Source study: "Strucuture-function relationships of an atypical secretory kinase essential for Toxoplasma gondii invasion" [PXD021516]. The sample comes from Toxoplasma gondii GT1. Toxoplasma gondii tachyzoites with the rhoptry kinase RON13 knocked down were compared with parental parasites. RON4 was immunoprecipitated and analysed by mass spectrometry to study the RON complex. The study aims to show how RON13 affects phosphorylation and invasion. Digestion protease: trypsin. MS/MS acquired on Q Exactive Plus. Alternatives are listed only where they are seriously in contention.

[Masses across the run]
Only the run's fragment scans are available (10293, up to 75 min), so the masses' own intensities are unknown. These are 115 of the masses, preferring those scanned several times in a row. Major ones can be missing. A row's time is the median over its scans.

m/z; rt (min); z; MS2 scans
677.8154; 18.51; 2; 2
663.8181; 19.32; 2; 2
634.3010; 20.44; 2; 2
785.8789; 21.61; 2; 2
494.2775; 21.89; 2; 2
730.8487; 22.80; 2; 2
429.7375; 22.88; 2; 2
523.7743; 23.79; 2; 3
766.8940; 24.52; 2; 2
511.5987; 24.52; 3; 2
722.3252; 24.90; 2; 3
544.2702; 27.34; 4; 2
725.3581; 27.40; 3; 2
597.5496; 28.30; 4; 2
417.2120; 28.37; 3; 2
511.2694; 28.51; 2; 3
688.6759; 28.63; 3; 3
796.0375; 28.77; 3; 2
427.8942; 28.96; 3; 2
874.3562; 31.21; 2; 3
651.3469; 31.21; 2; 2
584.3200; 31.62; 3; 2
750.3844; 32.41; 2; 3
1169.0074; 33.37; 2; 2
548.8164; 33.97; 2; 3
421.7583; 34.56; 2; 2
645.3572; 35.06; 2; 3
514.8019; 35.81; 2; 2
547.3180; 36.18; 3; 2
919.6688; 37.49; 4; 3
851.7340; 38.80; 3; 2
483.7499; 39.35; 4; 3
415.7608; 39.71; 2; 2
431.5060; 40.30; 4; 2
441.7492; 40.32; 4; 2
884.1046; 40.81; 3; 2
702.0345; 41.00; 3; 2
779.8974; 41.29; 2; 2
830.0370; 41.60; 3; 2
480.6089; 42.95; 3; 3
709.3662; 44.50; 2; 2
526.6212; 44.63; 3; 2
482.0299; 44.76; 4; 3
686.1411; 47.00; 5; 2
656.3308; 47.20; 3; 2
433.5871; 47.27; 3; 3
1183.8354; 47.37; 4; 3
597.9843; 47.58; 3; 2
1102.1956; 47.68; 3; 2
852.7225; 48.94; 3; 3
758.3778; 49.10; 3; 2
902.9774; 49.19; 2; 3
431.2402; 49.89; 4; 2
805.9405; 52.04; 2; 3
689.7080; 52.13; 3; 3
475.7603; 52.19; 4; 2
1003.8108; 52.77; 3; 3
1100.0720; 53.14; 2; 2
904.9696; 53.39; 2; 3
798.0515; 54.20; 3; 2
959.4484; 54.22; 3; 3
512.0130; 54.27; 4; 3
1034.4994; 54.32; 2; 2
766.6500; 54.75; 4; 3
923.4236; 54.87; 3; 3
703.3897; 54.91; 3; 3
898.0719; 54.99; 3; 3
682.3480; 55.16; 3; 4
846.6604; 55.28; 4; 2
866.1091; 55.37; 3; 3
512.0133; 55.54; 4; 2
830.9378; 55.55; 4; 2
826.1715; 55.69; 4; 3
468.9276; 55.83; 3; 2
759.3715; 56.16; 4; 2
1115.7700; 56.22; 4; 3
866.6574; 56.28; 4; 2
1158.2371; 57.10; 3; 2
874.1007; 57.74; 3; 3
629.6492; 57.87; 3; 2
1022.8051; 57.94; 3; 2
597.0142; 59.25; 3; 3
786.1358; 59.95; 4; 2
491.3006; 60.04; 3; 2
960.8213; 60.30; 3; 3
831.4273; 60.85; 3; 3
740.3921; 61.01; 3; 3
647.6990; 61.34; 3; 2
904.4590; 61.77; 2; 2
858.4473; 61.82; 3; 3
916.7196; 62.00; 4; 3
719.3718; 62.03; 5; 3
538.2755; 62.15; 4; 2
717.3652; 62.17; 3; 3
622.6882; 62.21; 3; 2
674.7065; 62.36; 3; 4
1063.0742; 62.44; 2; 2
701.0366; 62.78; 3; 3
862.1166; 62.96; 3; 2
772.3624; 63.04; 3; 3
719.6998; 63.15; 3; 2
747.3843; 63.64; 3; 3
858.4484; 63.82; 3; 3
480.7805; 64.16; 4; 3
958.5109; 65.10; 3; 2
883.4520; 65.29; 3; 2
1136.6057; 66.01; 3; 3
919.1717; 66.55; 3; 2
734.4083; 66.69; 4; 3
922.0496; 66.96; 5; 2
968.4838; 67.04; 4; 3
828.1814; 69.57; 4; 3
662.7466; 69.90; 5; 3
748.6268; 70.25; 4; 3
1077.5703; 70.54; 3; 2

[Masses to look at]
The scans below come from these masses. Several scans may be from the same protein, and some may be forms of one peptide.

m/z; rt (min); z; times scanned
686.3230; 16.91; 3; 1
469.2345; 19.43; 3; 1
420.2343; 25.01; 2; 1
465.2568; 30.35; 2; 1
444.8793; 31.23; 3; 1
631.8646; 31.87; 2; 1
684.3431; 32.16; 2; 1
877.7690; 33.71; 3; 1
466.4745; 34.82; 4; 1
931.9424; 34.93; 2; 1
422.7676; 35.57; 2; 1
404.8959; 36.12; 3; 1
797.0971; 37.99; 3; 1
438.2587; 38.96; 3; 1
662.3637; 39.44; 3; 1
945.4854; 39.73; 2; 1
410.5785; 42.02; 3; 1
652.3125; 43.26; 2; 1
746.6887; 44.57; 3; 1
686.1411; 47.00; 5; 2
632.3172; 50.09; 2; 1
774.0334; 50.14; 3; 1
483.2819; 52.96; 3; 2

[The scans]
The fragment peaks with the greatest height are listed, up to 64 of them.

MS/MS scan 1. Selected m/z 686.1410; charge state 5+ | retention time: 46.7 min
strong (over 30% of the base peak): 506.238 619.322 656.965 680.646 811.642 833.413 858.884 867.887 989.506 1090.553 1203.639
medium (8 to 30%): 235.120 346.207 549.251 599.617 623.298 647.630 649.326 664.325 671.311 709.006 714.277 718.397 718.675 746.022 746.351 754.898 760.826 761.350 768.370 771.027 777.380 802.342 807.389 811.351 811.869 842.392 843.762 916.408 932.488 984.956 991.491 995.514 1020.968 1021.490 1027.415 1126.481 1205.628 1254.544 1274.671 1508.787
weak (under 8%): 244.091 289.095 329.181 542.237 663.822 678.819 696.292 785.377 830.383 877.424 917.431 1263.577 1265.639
Peptide: AIGDAGFEHPSEVQHETIPHAITGVDVLC(+57.02)QAK, fairly confident
What each peak is:
244.091: int(GDA)
329.181: y3-NH3
346.207: y3
506.238: y4
619.322: y5
718.397: y6
754.898: y14^2
761.350: b8
833.413: y7
843.762: y23^3
932.488: y8
989.506: y9
1090.553: y10
1203.639: y11
1274.671: y12
1508.787: y14

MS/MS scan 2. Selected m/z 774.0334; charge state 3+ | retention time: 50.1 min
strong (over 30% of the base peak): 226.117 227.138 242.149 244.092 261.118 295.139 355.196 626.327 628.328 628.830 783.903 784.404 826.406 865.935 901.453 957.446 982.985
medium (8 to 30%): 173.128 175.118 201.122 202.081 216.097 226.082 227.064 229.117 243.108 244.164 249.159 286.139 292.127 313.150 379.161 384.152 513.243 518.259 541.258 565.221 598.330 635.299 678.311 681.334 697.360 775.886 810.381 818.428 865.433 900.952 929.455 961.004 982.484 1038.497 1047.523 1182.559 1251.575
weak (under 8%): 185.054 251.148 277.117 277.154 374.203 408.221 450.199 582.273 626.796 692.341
Peptide: FEVHIAEMPQSIDASQYINQ, confident
What each peak is:
243.108: y2-H2O
244.092: y2-NH3
261.118: y2
277.117: b2
295.139: int(PQS-H2O)
313.150: int(PQS)
374.203: y3
379.161: int(SQY)
450.199: int(ASQY)
513.243: b4
541.258: int(PQSID)
598.330: a5
626.327: b5
635.299: b11^2
697.360: b6
826.406: b7
929.455: a8
957.446: b8
1182.559: b10
1251.575: b11-H2O

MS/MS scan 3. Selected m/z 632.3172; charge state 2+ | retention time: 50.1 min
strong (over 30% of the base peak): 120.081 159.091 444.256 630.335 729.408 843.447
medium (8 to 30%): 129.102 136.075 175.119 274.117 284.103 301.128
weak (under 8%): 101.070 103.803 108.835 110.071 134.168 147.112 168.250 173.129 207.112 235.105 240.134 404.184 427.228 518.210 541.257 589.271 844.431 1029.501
Peptide: FSWNVWPATR, confident
What each peak is:
120.081: imm. F
159.091: imm. W
175.119: y1
207.112: a2
235.105: b2
274.117: int(SW)
301.128: int(WN)
427.228: y4-NH3
444.256: y4
630.335: y5
729.408: y6
843.447: y7

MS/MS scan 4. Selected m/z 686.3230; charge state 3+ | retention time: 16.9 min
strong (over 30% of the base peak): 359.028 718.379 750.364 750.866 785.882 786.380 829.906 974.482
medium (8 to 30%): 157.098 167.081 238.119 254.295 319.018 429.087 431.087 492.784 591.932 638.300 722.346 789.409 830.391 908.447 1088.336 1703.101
Peptide: GSPSASAGPENQGGAAPHTHAR, tentative
What each peak is:
718.379: y6
750.364: y15^2
750.866: y15^2 isotope
785.882: y16^2
786.380: y16^2 isotope

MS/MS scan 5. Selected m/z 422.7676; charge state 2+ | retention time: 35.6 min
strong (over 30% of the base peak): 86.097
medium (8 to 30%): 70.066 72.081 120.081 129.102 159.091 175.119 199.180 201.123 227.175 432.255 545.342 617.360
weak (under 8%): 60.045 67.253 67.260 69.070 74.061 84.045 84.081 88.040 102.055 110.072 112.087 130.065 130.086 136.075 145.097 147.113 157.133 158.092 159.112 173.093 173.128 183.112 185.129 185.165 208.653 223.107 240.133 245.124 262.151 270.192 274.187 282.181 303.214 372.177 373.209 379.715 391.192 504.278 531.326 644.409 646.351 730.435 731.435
Peptide: LSVEIRK, fairly confident
What each peak is:
60.045: imm. S
72.081: imm. V
84.045: imm. E-H2O
84.081: imm. K-NH3
86.097: imm. L/I
102.055: imm. E
112.087: imm. R-NH3
129.102: y1-H2O
130.086: y1-NH3
147.113: y1
173.128: a2
183.112: b2-H2O
201.123: b2
270.192: int(IR)
282.181: b3-H2O
303.214: y2
545.342: y4
644.409: y5
731.435: y6

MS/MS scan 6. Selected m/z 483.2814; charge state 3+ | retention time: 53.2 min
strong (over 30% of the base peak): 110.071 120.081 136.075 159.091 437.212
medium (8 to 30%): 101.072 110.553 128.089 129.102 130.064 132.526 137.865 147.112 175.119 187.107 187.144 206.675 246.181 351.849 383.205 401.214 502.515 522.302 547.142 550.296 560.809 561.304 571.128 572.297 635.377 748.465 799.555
Peptide: LTLHGLLQYYVK, confident
What each peak is:
101.072: imm. Q
110.071: imm. H
129.102: y1-H2O
136.075: imm. Y
147.112: y1
187.144: a2
246.181: y2
522.302: b5
560.809: y9^2
572.297: y4
635.377: b6
748.465: b7

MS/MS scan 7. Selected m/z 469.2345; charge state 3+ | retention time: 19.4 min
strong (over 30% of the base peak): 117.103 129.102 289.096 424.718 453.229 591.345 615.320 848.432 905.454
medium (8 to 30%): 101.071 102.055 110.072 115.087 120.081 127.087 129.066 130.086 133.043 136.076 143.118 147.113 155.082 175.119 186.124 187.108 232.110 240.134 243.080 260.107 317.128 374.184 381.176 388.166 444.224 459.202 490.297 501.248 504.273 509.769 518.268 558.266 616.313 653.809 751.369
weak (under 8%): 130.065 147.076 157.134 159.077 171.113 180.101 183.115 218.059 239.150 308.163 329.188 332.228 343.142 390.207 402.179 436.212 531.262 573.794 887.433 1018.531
Peptide: VC(+57.02)GAIGPC(+57.02)TGTGKK, confident
What each peak is:
101.071: int(GA-CO)
127.087: int(GP-CO)
129.066: int(GA)
129.102: y1-H2O
130.086: y1-NH3
133.043: imm. C(cam)
143.118: int(IG-CO)
147.113: y1
155.082: int(GP)
159.077: int(TG)
171.113: int(IG)
186.124: int(GK)
218.059: int(C(+57.02)G)
232.110: a2
260.107: b2
289.096: int(C(+57.02)GA)
317.128: b3
332.228: y3
388.166: b4
402.179: int(C(+57.02)GAI)
424.718: y8^2
436.212: y13^3
444.224: y9-H2O^2
453.229: y9^2
490.297: y5
501.248: b5
509.769: y10^2
558.266: b6
573.794: y12^2
591.345: y6
653.809: y13^2
751.369: y7
848.432: y8
887.433: y9-H2O
905.454: y9
1018.531: y10

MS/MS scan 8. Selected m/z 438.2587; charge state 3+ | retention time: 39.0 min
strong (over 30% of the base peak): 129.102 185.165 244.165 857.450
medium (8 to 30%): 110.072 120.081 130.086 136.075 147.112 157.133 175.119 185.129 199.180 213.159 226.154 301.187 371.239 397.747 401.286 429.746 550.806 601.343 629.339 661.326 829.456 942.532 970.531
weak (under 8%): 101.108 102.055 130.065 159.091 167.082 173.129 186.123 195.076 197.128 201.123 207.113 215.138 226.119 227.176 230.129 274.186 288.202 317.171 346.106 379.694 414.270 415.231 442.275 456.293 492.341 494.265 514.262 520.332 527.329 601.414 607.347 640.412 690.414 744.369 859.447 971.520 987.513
Peptide: VILDERFPVPK, confident
What each peak is:
101.108: imm. K
102.055: imm. E
120.081: imm. F
129.102: y1-H2O
130.086: y1-NH3
147.112: y1
185.165: a2
213.159: b2
226.154: y2-H2O
244.165: y2
494.265: y8^2
514.262: int(LDER)
550.806: y9^2
607.347: y10^2
942.532: a8
970.531: b8
987.513: y8

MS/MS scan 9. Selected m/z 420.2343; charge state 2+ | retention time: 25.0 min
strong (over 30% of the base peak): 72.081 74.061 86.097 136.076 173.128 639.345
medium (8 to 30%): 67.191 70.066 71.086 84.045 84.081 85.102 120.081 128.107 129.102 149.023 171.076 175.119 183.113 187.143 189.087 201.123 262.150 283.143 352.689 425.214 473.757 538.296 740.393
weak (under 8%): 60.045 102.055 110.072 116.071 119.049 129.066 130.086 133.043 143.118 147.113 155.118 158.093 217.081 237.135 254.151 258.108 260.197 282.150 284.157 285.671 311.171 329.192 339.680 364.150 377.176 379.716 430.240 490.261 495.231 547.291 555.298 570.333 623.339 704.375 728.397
Peptide: VTTLSYR, confident
What each peak is:
60.045: imm. S
72.081: imm. V
74.061: imm. T
86.097: imm. L/I
136.076: imm. Y
158.093: y1-NH3
173.128: a2
175.119: y1
183.113: b2-H2O
201.123: b2
284.157: b3-H2O
311.171: y5-H2O^2
425.214: y3
538.296: y4
639.345: y5
740.393: y6

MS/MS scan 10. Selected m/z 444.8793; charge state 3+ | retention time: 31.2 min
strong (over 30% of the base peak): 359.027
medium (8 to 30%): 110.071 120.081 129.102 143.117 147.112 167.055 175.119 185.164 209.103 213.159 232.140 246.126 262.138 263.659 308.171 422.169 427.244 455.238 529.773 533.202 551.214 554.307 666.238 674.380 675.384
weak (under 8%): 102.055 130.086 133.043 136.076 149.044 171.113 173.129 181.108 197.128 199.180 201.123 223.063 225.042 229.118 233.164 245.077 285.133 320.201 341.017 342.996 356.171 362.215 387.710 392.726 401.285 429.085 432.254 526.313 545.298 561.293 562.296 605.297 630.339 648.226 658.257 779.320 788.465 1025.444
Peptide: VAHFVLDEC(+57.02)DK, confident
What each peak is:
102.055: imm. E
110.071: imm. H
120.081: imm. F
129.102: y1-H2O
130.086: y1-NH3
133.043: imm. C(cam)
143.117: a2
147.112: y1
171.113: b2
262.138: y2
308.171: b3
356.171: int(AHF)
422.169: y3
427.244: a4
455.238: b4
526.313: a5
533.202: y4-H2O
551.214: y4
554.307: b5
648.226: y5-H2O
666.238: y5
779.320: y6

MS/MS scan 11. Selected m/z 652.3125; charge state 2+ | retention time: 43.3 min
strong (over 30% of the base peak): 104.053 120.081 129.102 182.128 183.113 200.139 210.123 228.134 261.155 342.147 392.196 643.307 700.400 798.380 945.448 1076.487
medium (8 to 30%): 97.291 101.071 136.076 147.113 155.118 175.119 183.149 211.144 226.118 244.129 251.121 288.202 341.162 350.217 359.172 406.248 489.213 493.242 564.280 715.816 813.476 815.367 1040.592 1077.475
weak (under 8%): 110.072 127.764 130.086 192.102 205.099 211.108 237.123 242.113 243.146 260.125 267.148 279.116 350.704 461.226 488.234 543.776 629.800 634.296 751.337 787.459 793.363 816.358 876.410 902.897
Peptide: QVMFFSATMNK, confident
What each peak is:
101.071: a1
104.053: imm. M
120.081: imm. F
129.102: y1-H2O
130.086: y1-NH3
147.113: y1
200.139: a2
210.123: b2-H2O
211.108: b2-NH3
228.134: b2
242.113: int(SAT-H2O)
243.146: y2-H2O
244.129: y2-NH3
251.121: int(MF-CO)
260.125: int(SAT)
261.155: y2
279.116: int(MF)
341.162: b3-H2O
342.147: b3-NH3
359.172: b3
392.196: y3
488.234: b4-H2O
489.213: b4-NH3
493.242: y4
564.280: y5
643.307: prec-H2O^2
793.363: b7-H2O
798.380: y7
945.448: y8
1076.487: y9

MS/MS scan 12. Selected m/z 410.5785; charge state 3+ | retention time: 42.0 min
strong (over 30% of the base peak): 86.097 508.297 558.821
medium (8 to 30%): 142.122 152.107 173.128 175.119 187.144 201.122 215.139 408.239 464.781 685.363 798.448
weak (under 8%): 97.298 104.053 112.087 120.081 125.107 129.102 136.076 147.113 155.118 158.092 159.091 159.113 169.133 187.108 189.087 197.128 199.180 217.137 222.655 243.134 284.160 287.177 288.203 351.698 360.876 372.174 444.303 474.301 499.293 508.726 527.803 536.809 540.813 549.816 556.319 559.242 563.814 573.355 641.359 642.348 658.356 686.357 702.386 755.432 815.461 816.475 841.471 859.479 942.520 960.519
Peptide: LTSILEELRR, confident
What each peak is:
86.097: imm. L/I
112.087: imm. R-NH3
158.092: y1-NH3
173.128: int(SI-CO)
175.119: y1
187.144: a2
189.087: int(TS)
197.128: b2-H2O
201.122: int(SI)
215.139: b2
222.655: y3^2
243.134: int(LE)
284.160: b3-H2O
287.177: y4^2
351.698: y5^2
372.174: int(LEE)
408.239: y6^2
444.303: y3
464.781: y7^2
499.293: y8-H2O^2
508.297: y8^2
549.816: y9-H2O^2
556.319: y4-NH3
558.821: y9^2
685.363: y5-NH3
702.386: y5
798.448: y6-NH3

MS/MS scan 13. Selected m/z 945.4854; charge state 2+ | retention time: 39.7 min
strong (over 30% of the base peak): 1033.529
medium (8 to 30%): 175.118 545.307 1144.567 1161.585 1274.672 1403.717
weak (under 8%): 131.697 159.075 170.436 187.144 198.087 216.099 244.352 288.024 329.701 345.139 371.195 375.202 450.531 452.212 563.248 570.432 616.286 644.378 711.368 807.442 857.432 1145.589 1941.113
Peptide: LGTSQELQPEYVAVAER, confident
What each peak is:
159.075: int(GT)
175.118: y1
198.087: int(SQ-H2O)
216.099: int(SQ)
345.139: int(SQE)
371.195: int(QEL)
375.202: y3
545.307: y5
616.286: b6
644.378: y6
711.368: b7-H2O
807.442: y7
857.432: b8
1033.529: y9
1144.567: y10-NH3
1161.585: y10
1274.672: y11
1403.717: y12

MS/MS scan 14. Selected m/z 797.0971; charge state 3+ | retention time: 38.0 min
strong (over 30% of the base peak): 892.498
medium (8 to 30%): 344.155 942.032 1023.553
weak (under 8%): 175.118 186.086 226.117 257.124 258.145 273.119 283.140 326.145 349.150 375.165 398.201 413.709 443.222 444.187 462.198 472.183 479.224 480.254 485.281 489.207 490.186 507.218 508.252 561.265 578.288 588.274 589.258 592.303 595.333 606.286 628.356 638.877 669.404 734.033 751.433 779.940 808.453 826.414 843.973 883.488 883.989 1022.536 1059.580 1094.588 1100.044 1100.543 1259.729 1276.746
Peptide: SANAYVPAGGPGAPAGSPLLRPAAAR, fairly confident
What each peak is:
175.118: y1
186.086: int(AN)
226.117: int(PAG)
257.124: int(ANA)
273.119: b3
283.140: int(PAGG)
326.145: b4-H2O
344.155: b4
349.150: int(NAY)
479.224: a5
485.281: y5
489.207: b5-H2O
507.218: b5
578.288: a6
588.274: b6-H2O
589.258: b6-NH3
606.286: b6
638.877: y13^2
751.433: y16^2
779.940: y17^2
808.453: y18^2
843.973: y19^2
883.488: y20-H2O^2
883.989: y20-NH3^2
892.498: y20^2
942.032: y21^2
1259.729: y13-NH3
1276.746: y13

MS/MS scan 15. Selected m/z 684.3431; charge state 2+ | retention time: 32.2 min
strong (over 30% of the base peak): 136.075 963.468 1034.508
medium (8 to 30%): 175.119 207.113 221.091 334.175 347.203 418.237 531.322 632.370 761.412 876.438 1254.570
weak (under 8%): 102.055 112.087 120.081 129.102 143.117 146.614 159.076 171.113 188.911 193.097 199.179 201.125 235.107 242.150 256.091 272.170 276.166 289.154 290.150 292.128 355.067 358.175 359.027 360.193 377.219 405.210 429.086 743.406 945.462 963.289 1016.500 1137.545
Peptide: LGYASDETIAATR, confident
What each peak is:
102.055: imm. E
112.087: imm. R-NH3
136.075: imm. Y
143.117: a2
159.076: int(AS)
171.113: b2
175.119: y1
193.097: int(GY-CO)
207.113: int(YA-CO)
221.091: int(GY)
235.107: int(YA)
276.166: y2
292.128: int(GYA)
334.175: b3
347.203: y3
377.219: a4
405.210: b4
418.237: y4
531.322: y5
632.370: y6
743.406: y7-H2O
761.412: y7
876.438: y8
945.462: y9-H2O
963.468: y9
1016.500: y10-H2O
1034.508: y10

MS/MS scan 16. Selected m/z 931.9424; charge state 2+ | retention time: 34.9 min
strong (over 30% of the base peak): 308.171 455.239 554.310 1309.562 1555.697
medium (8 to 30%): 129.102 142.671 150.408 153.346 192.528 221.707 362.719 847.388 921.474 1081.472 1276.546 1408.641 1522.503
Relative to scan 10, the neutral mass is about 530.25 Da heavier. Recurring here: scan 10's b3, b4 and b5. Moved by the same mass: scan 10's y4 to 1081.472 (y8 here), y6 to 1309.562 (y10 here).
Peptide: VAHFVLDEC(+57.02)DKC(+57.02)LEK, fairly confident
What each peak is:
129.102: y1-H2O
308.171: b3
455.239: b4
554.310: b5
1081.472: y8
1309.562: y10
1408.641: y11
1555.697: y12

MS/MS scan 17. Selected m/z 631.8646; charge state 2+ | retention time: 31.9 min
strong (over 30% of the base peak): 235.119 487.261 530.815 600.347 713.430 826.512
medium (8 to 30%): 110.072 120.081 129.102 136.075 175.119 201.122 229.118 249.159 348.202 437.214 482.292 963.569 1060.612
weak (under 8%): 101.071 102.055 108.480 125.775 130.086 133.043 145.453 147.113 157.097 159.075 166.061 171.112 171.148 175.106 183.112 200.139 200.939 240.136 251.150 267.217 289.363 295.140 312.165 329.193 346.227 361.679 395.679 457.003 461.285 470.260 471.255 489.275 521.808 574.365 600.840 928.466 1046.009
Peptide: TTPHILIGTPGR, confident
What each peak is:
110.072: imm. H
159.075: int(GT)
171.112: int(IG)
175.106: a2
175.119: y1
235.119: int(PH)
251.150: int(HI)
312.165: y3-NH3
329.193: y3
348.202: int(PHI)
437.214: b4
461.285: int(PHIL)
482.292: y9^2
487.261: y5
521.808: y10-H2O^2
530.815: y10^2
600.347: y6
713.430: y7
826.512: y8
963.569: y9
1060.612: y10

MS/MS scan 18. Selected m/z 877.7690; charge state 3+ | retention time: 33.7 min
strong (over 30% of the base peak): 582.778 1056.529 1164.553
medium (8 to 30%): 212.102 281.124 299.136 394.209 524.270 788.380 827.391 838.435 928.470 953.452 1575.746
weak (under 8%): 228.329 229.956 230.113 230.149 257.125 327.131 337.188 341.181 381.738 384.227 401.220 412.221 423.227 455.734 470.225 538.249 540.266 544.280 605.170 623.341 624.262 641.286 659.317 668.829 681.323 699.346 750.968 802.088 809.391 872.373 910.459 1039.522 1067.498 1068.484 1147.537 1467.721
Peptide: TKPTAAETQQPGGSLPNDTNVTFEK, fairly confident
What each peak is:
212.102: int(PN)
230.113: int(TQ)
230.149: b2
257.125: int(QQ)
299.136: int(PGGS)
327.131: int(PND)
341.181: b7-H2O^2
423.227: y3
455.734: b9-H2O^2
470.225: int(PTAAE)
524.270: y4
582.778: y10^2
623.341: y5
641.286: int(PNDTNV)
668.829: b14-H2O^2
788.380: y15^2
838.435: y7
910.459: b9-H2O
928.470: b9
953.452: y8
1056.529: b10
1067.498: y9
1147.537: y10-NH3
1164.553: y10
1467.721: b15
1575.746: y15

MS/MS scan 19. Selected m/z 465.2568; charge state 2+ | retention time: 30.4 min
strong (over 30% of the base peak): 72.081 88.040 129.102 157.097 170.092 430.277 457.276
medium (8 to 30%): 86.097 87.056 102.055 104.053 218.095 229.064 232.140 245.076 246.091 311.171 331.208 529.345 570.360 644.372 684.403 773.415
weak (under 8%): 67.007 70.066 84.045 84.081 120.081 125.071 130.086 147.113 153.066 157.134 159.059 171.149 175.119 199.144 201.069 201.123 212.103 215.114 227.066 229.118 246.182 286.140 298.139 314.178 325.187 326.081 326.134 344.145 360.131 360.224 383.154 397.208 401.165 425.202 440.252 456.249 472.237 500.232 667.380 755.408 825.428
Peptide: GVEDVVVGR, confident
What each peak is:
72.081: imm. V
84.045: imm. E-H2O
88.040: imm. D
102.055: imm. E
129.102: a2
157.097: b2
171.149: int(VV-CO)
175.119: y1
199.144: int(VV)
201.123: int(VE-CO)
215.114: y2-NH3
227.066: int(ED-H2O)
229.118: int(VE)
232.140: y2
245.076: int(ED)
286.140: b3
314.178: y3-NH3
326.134: int(VED-H2O)
331.208: y3
344.145: int(VED)
383.154: b4-H2O
401.165: b4
430.277: y4
456.249: prec-H2O^2
472.237: a5
500.232: b5
529.345: y5
644.372: y6
773.415: y7
Likely co-fragmented peptide: NMNLPNVK, charge 2, m/z 465.25; its peaks: y1 147.113, b2 246.091, y2 246.182, b3 360.131, y3 360.224, y4 457.276, y5 570.360, y6 684.403

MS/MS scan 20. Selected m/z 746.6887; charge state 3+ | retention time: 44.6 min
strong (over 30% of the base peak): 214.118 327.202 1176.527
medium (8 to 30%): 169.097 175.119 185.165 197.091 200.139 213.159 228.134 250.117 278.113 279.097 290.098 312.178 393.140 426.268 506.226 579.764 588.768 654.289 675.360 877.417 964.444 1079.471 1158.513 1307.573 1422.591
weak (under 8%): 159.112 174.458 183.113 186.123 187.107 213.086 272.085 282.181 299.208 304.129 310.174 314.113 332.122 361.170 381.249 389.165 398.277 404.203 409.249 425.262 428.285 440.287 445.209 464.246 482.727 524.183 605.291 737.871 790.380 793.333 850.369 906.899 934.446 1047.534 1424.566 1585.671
Peptide: VNIVINYDMPDSSDSYLHR, confident
What each peak is:
175.119: y1
185.165: int(IV-CO)
186.123: a2
197.091: b2-NH3
200.139: int(NI-CO)
213.086: int(PD)
213.159: int(IV)
214.118: b2
228.134: int(NI)
250.117: int(NY-CO)
272.085: int(DSS-H2O)
278.113: int(NY)
279.097: int(YD)
290.098: int(DSS)
299.208: a3
310.174: b3-NH3
312.178: y2
327.202: b3
393.140: int(NYD)
398.277: a4
409.249: b4-NH3
425.262: y3
426.268: b4
440.287: int(NIVI)
482.727: y8^2
506.226: int(INYD)
524.183: int(NYDM)
579.764: y10-H2O^2
588.768: y10^2
654.289: y11^2
675.360: y5
790.380: y6
793.333: y13^2
877.417: y7
906.899: y15^2
964.444: y8
1079.471: y9
1158.513: y10-H2O
1176.527: y10
1307.573: y11
1422.591: y12
1585.671: y13

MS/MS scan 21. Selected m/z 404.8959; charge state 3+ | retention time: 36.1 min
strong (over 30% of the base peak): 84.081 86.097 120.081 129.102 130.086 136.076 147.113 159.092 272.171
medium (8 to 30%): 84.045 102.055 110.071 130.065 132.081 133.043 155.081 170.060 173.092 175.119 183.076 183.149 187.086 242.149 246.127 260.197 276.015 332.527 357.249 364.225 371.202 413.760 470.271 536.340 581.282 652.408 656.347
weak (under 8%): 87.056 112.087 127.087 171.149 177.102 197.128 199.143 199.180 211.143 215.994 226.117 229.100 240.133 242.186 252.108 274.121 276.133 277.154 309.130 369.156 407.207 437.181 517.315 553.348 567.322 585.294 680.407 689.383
Peptide: EAWVVRDPIK, confident
What each peak is:
84.045: imm. E-H2O
84.081: imm. K-NH3
86.097: imm. L/I
102.055: a1
112.087: imm. R-NH3
129.102: y1-H2O
130.086: y1-NH3
147.113: y1
159.092: imm. W
173.092: a2
183.076: b2-H2O
242.186: y2-H2O
260.197: y2
357.249: y3
364.225: y6^2
369.156: b3-H2O
371.202: b6^2
413.760: y7^2
470.271: int(VVRD)
585.294: b5

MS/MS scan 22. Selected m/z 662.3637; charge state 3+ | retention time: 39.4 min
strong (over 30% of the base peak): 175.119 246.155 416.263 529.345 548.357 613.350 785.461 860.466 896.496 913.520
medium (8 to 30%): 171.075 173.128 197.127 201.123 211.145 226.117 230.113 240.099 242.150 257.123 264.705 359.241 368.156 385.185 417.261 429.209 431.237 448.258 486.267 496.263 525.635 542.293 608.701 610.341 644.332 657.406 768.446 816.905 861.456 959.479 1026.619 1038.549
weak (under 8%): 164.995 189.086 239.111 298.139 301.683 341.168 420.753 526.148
Peptide: GNKELTSTQIQQQLGLAR, confident
What each peak is:
171.075: int(TS-H2O)
175.119: y1
189.086: int(TS)
230.113: int(TQ)
242.150: int(QI)
246.155: y2
257.123: int(QQ)
359.241: y3
385.185: int(QQQ)
416.263: y4
429.209: b4
529.345: y5
542.293: b5
657.406: y6
785.461: y7
861.456: b16-H2O^2
896.496: y8-NH3
913.520: y8
959.479: b9

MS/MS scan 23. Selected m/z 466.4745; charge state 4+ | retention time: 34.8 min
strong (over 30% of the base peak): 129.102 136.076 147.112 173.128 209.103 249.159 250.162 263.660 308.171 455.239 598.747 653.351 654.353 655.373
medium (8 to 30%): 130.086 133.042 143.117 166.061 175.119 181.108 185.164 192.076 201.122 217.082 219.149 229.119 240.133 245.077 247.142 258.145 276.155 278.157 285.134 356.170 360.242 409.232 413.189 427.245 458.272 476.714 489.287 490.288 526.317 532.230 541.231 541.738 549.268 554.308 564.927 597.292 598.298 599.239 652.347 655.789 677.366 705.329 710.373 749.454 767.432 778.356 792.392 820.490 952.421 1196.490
Same neutral mass as scan 16, at another charge and at about the same time. Recurring here: that scan's b3, b4 and b5.
Peptide: VAHFVLDEC(+57.02)DKC(+57.02)LEK, confident
What each peak is:
129.102: y1-H2O
130.086: y1-NH3
133.042: imm. C(cam)
143.117: a2
147.112: y1
258.145: y2-H2O
276.155: y2
308.171: b3
356.170: int(AHF)
427.245: a4
455.239: b4
476.714: y7^2
532.230: y8-H2O^2
541.231: y8^2
541.738: y8^2 isotope
549.268: y4
554.308: b5
564.927: y13^3
598.747: y9^2
677.366: y5
778.356: y12^2
792.392: y6
952.421: y7
1196.490: y9

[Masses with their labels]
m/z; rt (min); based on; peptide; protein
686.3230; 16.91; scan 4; GSPSASAGPENQGGAAPHTHAR (uncertain); Uncharacterized protein (S7USI3), if the peptide is right
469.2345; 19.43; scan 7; VC(+57.02)GAIGPC(+57.02)TGTGKK; Protein transport protein SEC23 (S7VXH0)
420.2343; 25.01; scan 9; VTTLSYR; Protein transport protein SEC23 (S7VXH0)
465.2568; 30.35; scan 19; GVEDVVVGR; RNA helicase (A0A125YNR1)
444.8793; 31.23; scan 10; VAHFVLDEC(+57.02)DK; RNA helicase (A0A125YNR1)
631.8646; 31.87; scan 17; TTPHILIGTPGR; RNA helicase (A0A125YNR1)
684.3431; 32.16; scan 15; LGYASDETIAATR; Pyruvate dehydrogenase E1 component subunit alpha (S7V1R5)
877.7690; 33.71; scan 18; TKPTAAETQQPGGSLPNDTNVTFEK; Uncharacterized protein (S7USI3)
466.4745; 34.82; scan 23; VAHFVLDEC(+57.02)DKC(+57.02)LEK; RNA helicase (A0A125YNR1)
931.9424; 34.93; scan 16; VAHFVLDEC(+57.02)DKC(+57.02)LEK; RNA helicase (A0A125YNR1)
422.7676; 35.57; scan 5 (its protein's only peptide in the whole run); LSVEIRK; TATA element modulatory factor 1 TATA binding domain-containing protein (S7UYK8) (rests on one peptide)
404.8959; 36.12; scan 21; EAWVVRDPIK; Pyruvate dehydrogenase E1 component subunit alpha (S7V1R5)
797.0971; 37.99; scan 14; SANAYVPAGGPGAPAGSPLLRPAAAR; Protein transport protein SEC23 (S7VXH0)
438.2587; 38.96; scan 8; VILDERFPVPK; Protein transport protein SEC23 (S7VXH0)
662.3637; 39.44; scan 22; GNKELTSTQIQQQLGLAR; Protein transport protein SEC23 (S7VXH0)
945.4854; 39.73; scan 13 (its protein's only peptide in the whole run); LGTSQELQPEYVAVAER; Transmembrane protein (S7UWM7) (rests on one peptide)
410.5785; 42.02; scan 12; LTSILEELRR; Protein transport protein SEC23 (S7VXH0)
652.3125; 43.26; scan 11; QVMFFSATMNK; RNA helicase (A0A125YNR1)
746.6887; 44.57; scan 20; VNIVINYDMPDSSDSYLHR; RNA helicase (A0A125YNR1)
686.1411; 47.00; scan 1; AIGDAGFEHPSEVQHETIPHAITGVDVLC(+57.02)QAK; RNA helicase (A0A125YNR1)
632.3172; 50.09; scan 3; FSWNVWPATR; Protein transport protein SEC23 (S7VXH0)
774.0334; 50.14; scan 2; FEVHIAEMPQSIDASQYINQ; RNA helicase (A0A125YNR1)
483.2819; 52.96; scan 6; LTLHGLLQYYVK; RNA helicase (A0A125YNR1)

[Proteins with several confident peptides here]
- Scans 1, 2, 6, 10, 11, 16, 17, 19, 20 and 23: 9 peptides of RNA helicase (TGGT1_216860, A0A125YNR1). These scans cover residues 27-35, 58-89, 172-183, 198-212, 231-241, 265-276, 364-382 and 415-434 of its 434 residues.
- Scans 3, 7, 8, 9, 12, 14 and 22: 7 peptides of Protein transport protein SEC23 (TGGT1_291680, S7VXH0). These scans cover residues 14-23, 200-243, 255-264, 433-446, 513-519 and 711-721 of its 791 residues.
- Scans 15 and 21: 2 peptides of Pyruvate dehydrogenase E1 component subunit alpha (TGGT1_245670, S7V1R5). These scans cover residues 518-527 and 536-548 of its 635 residues.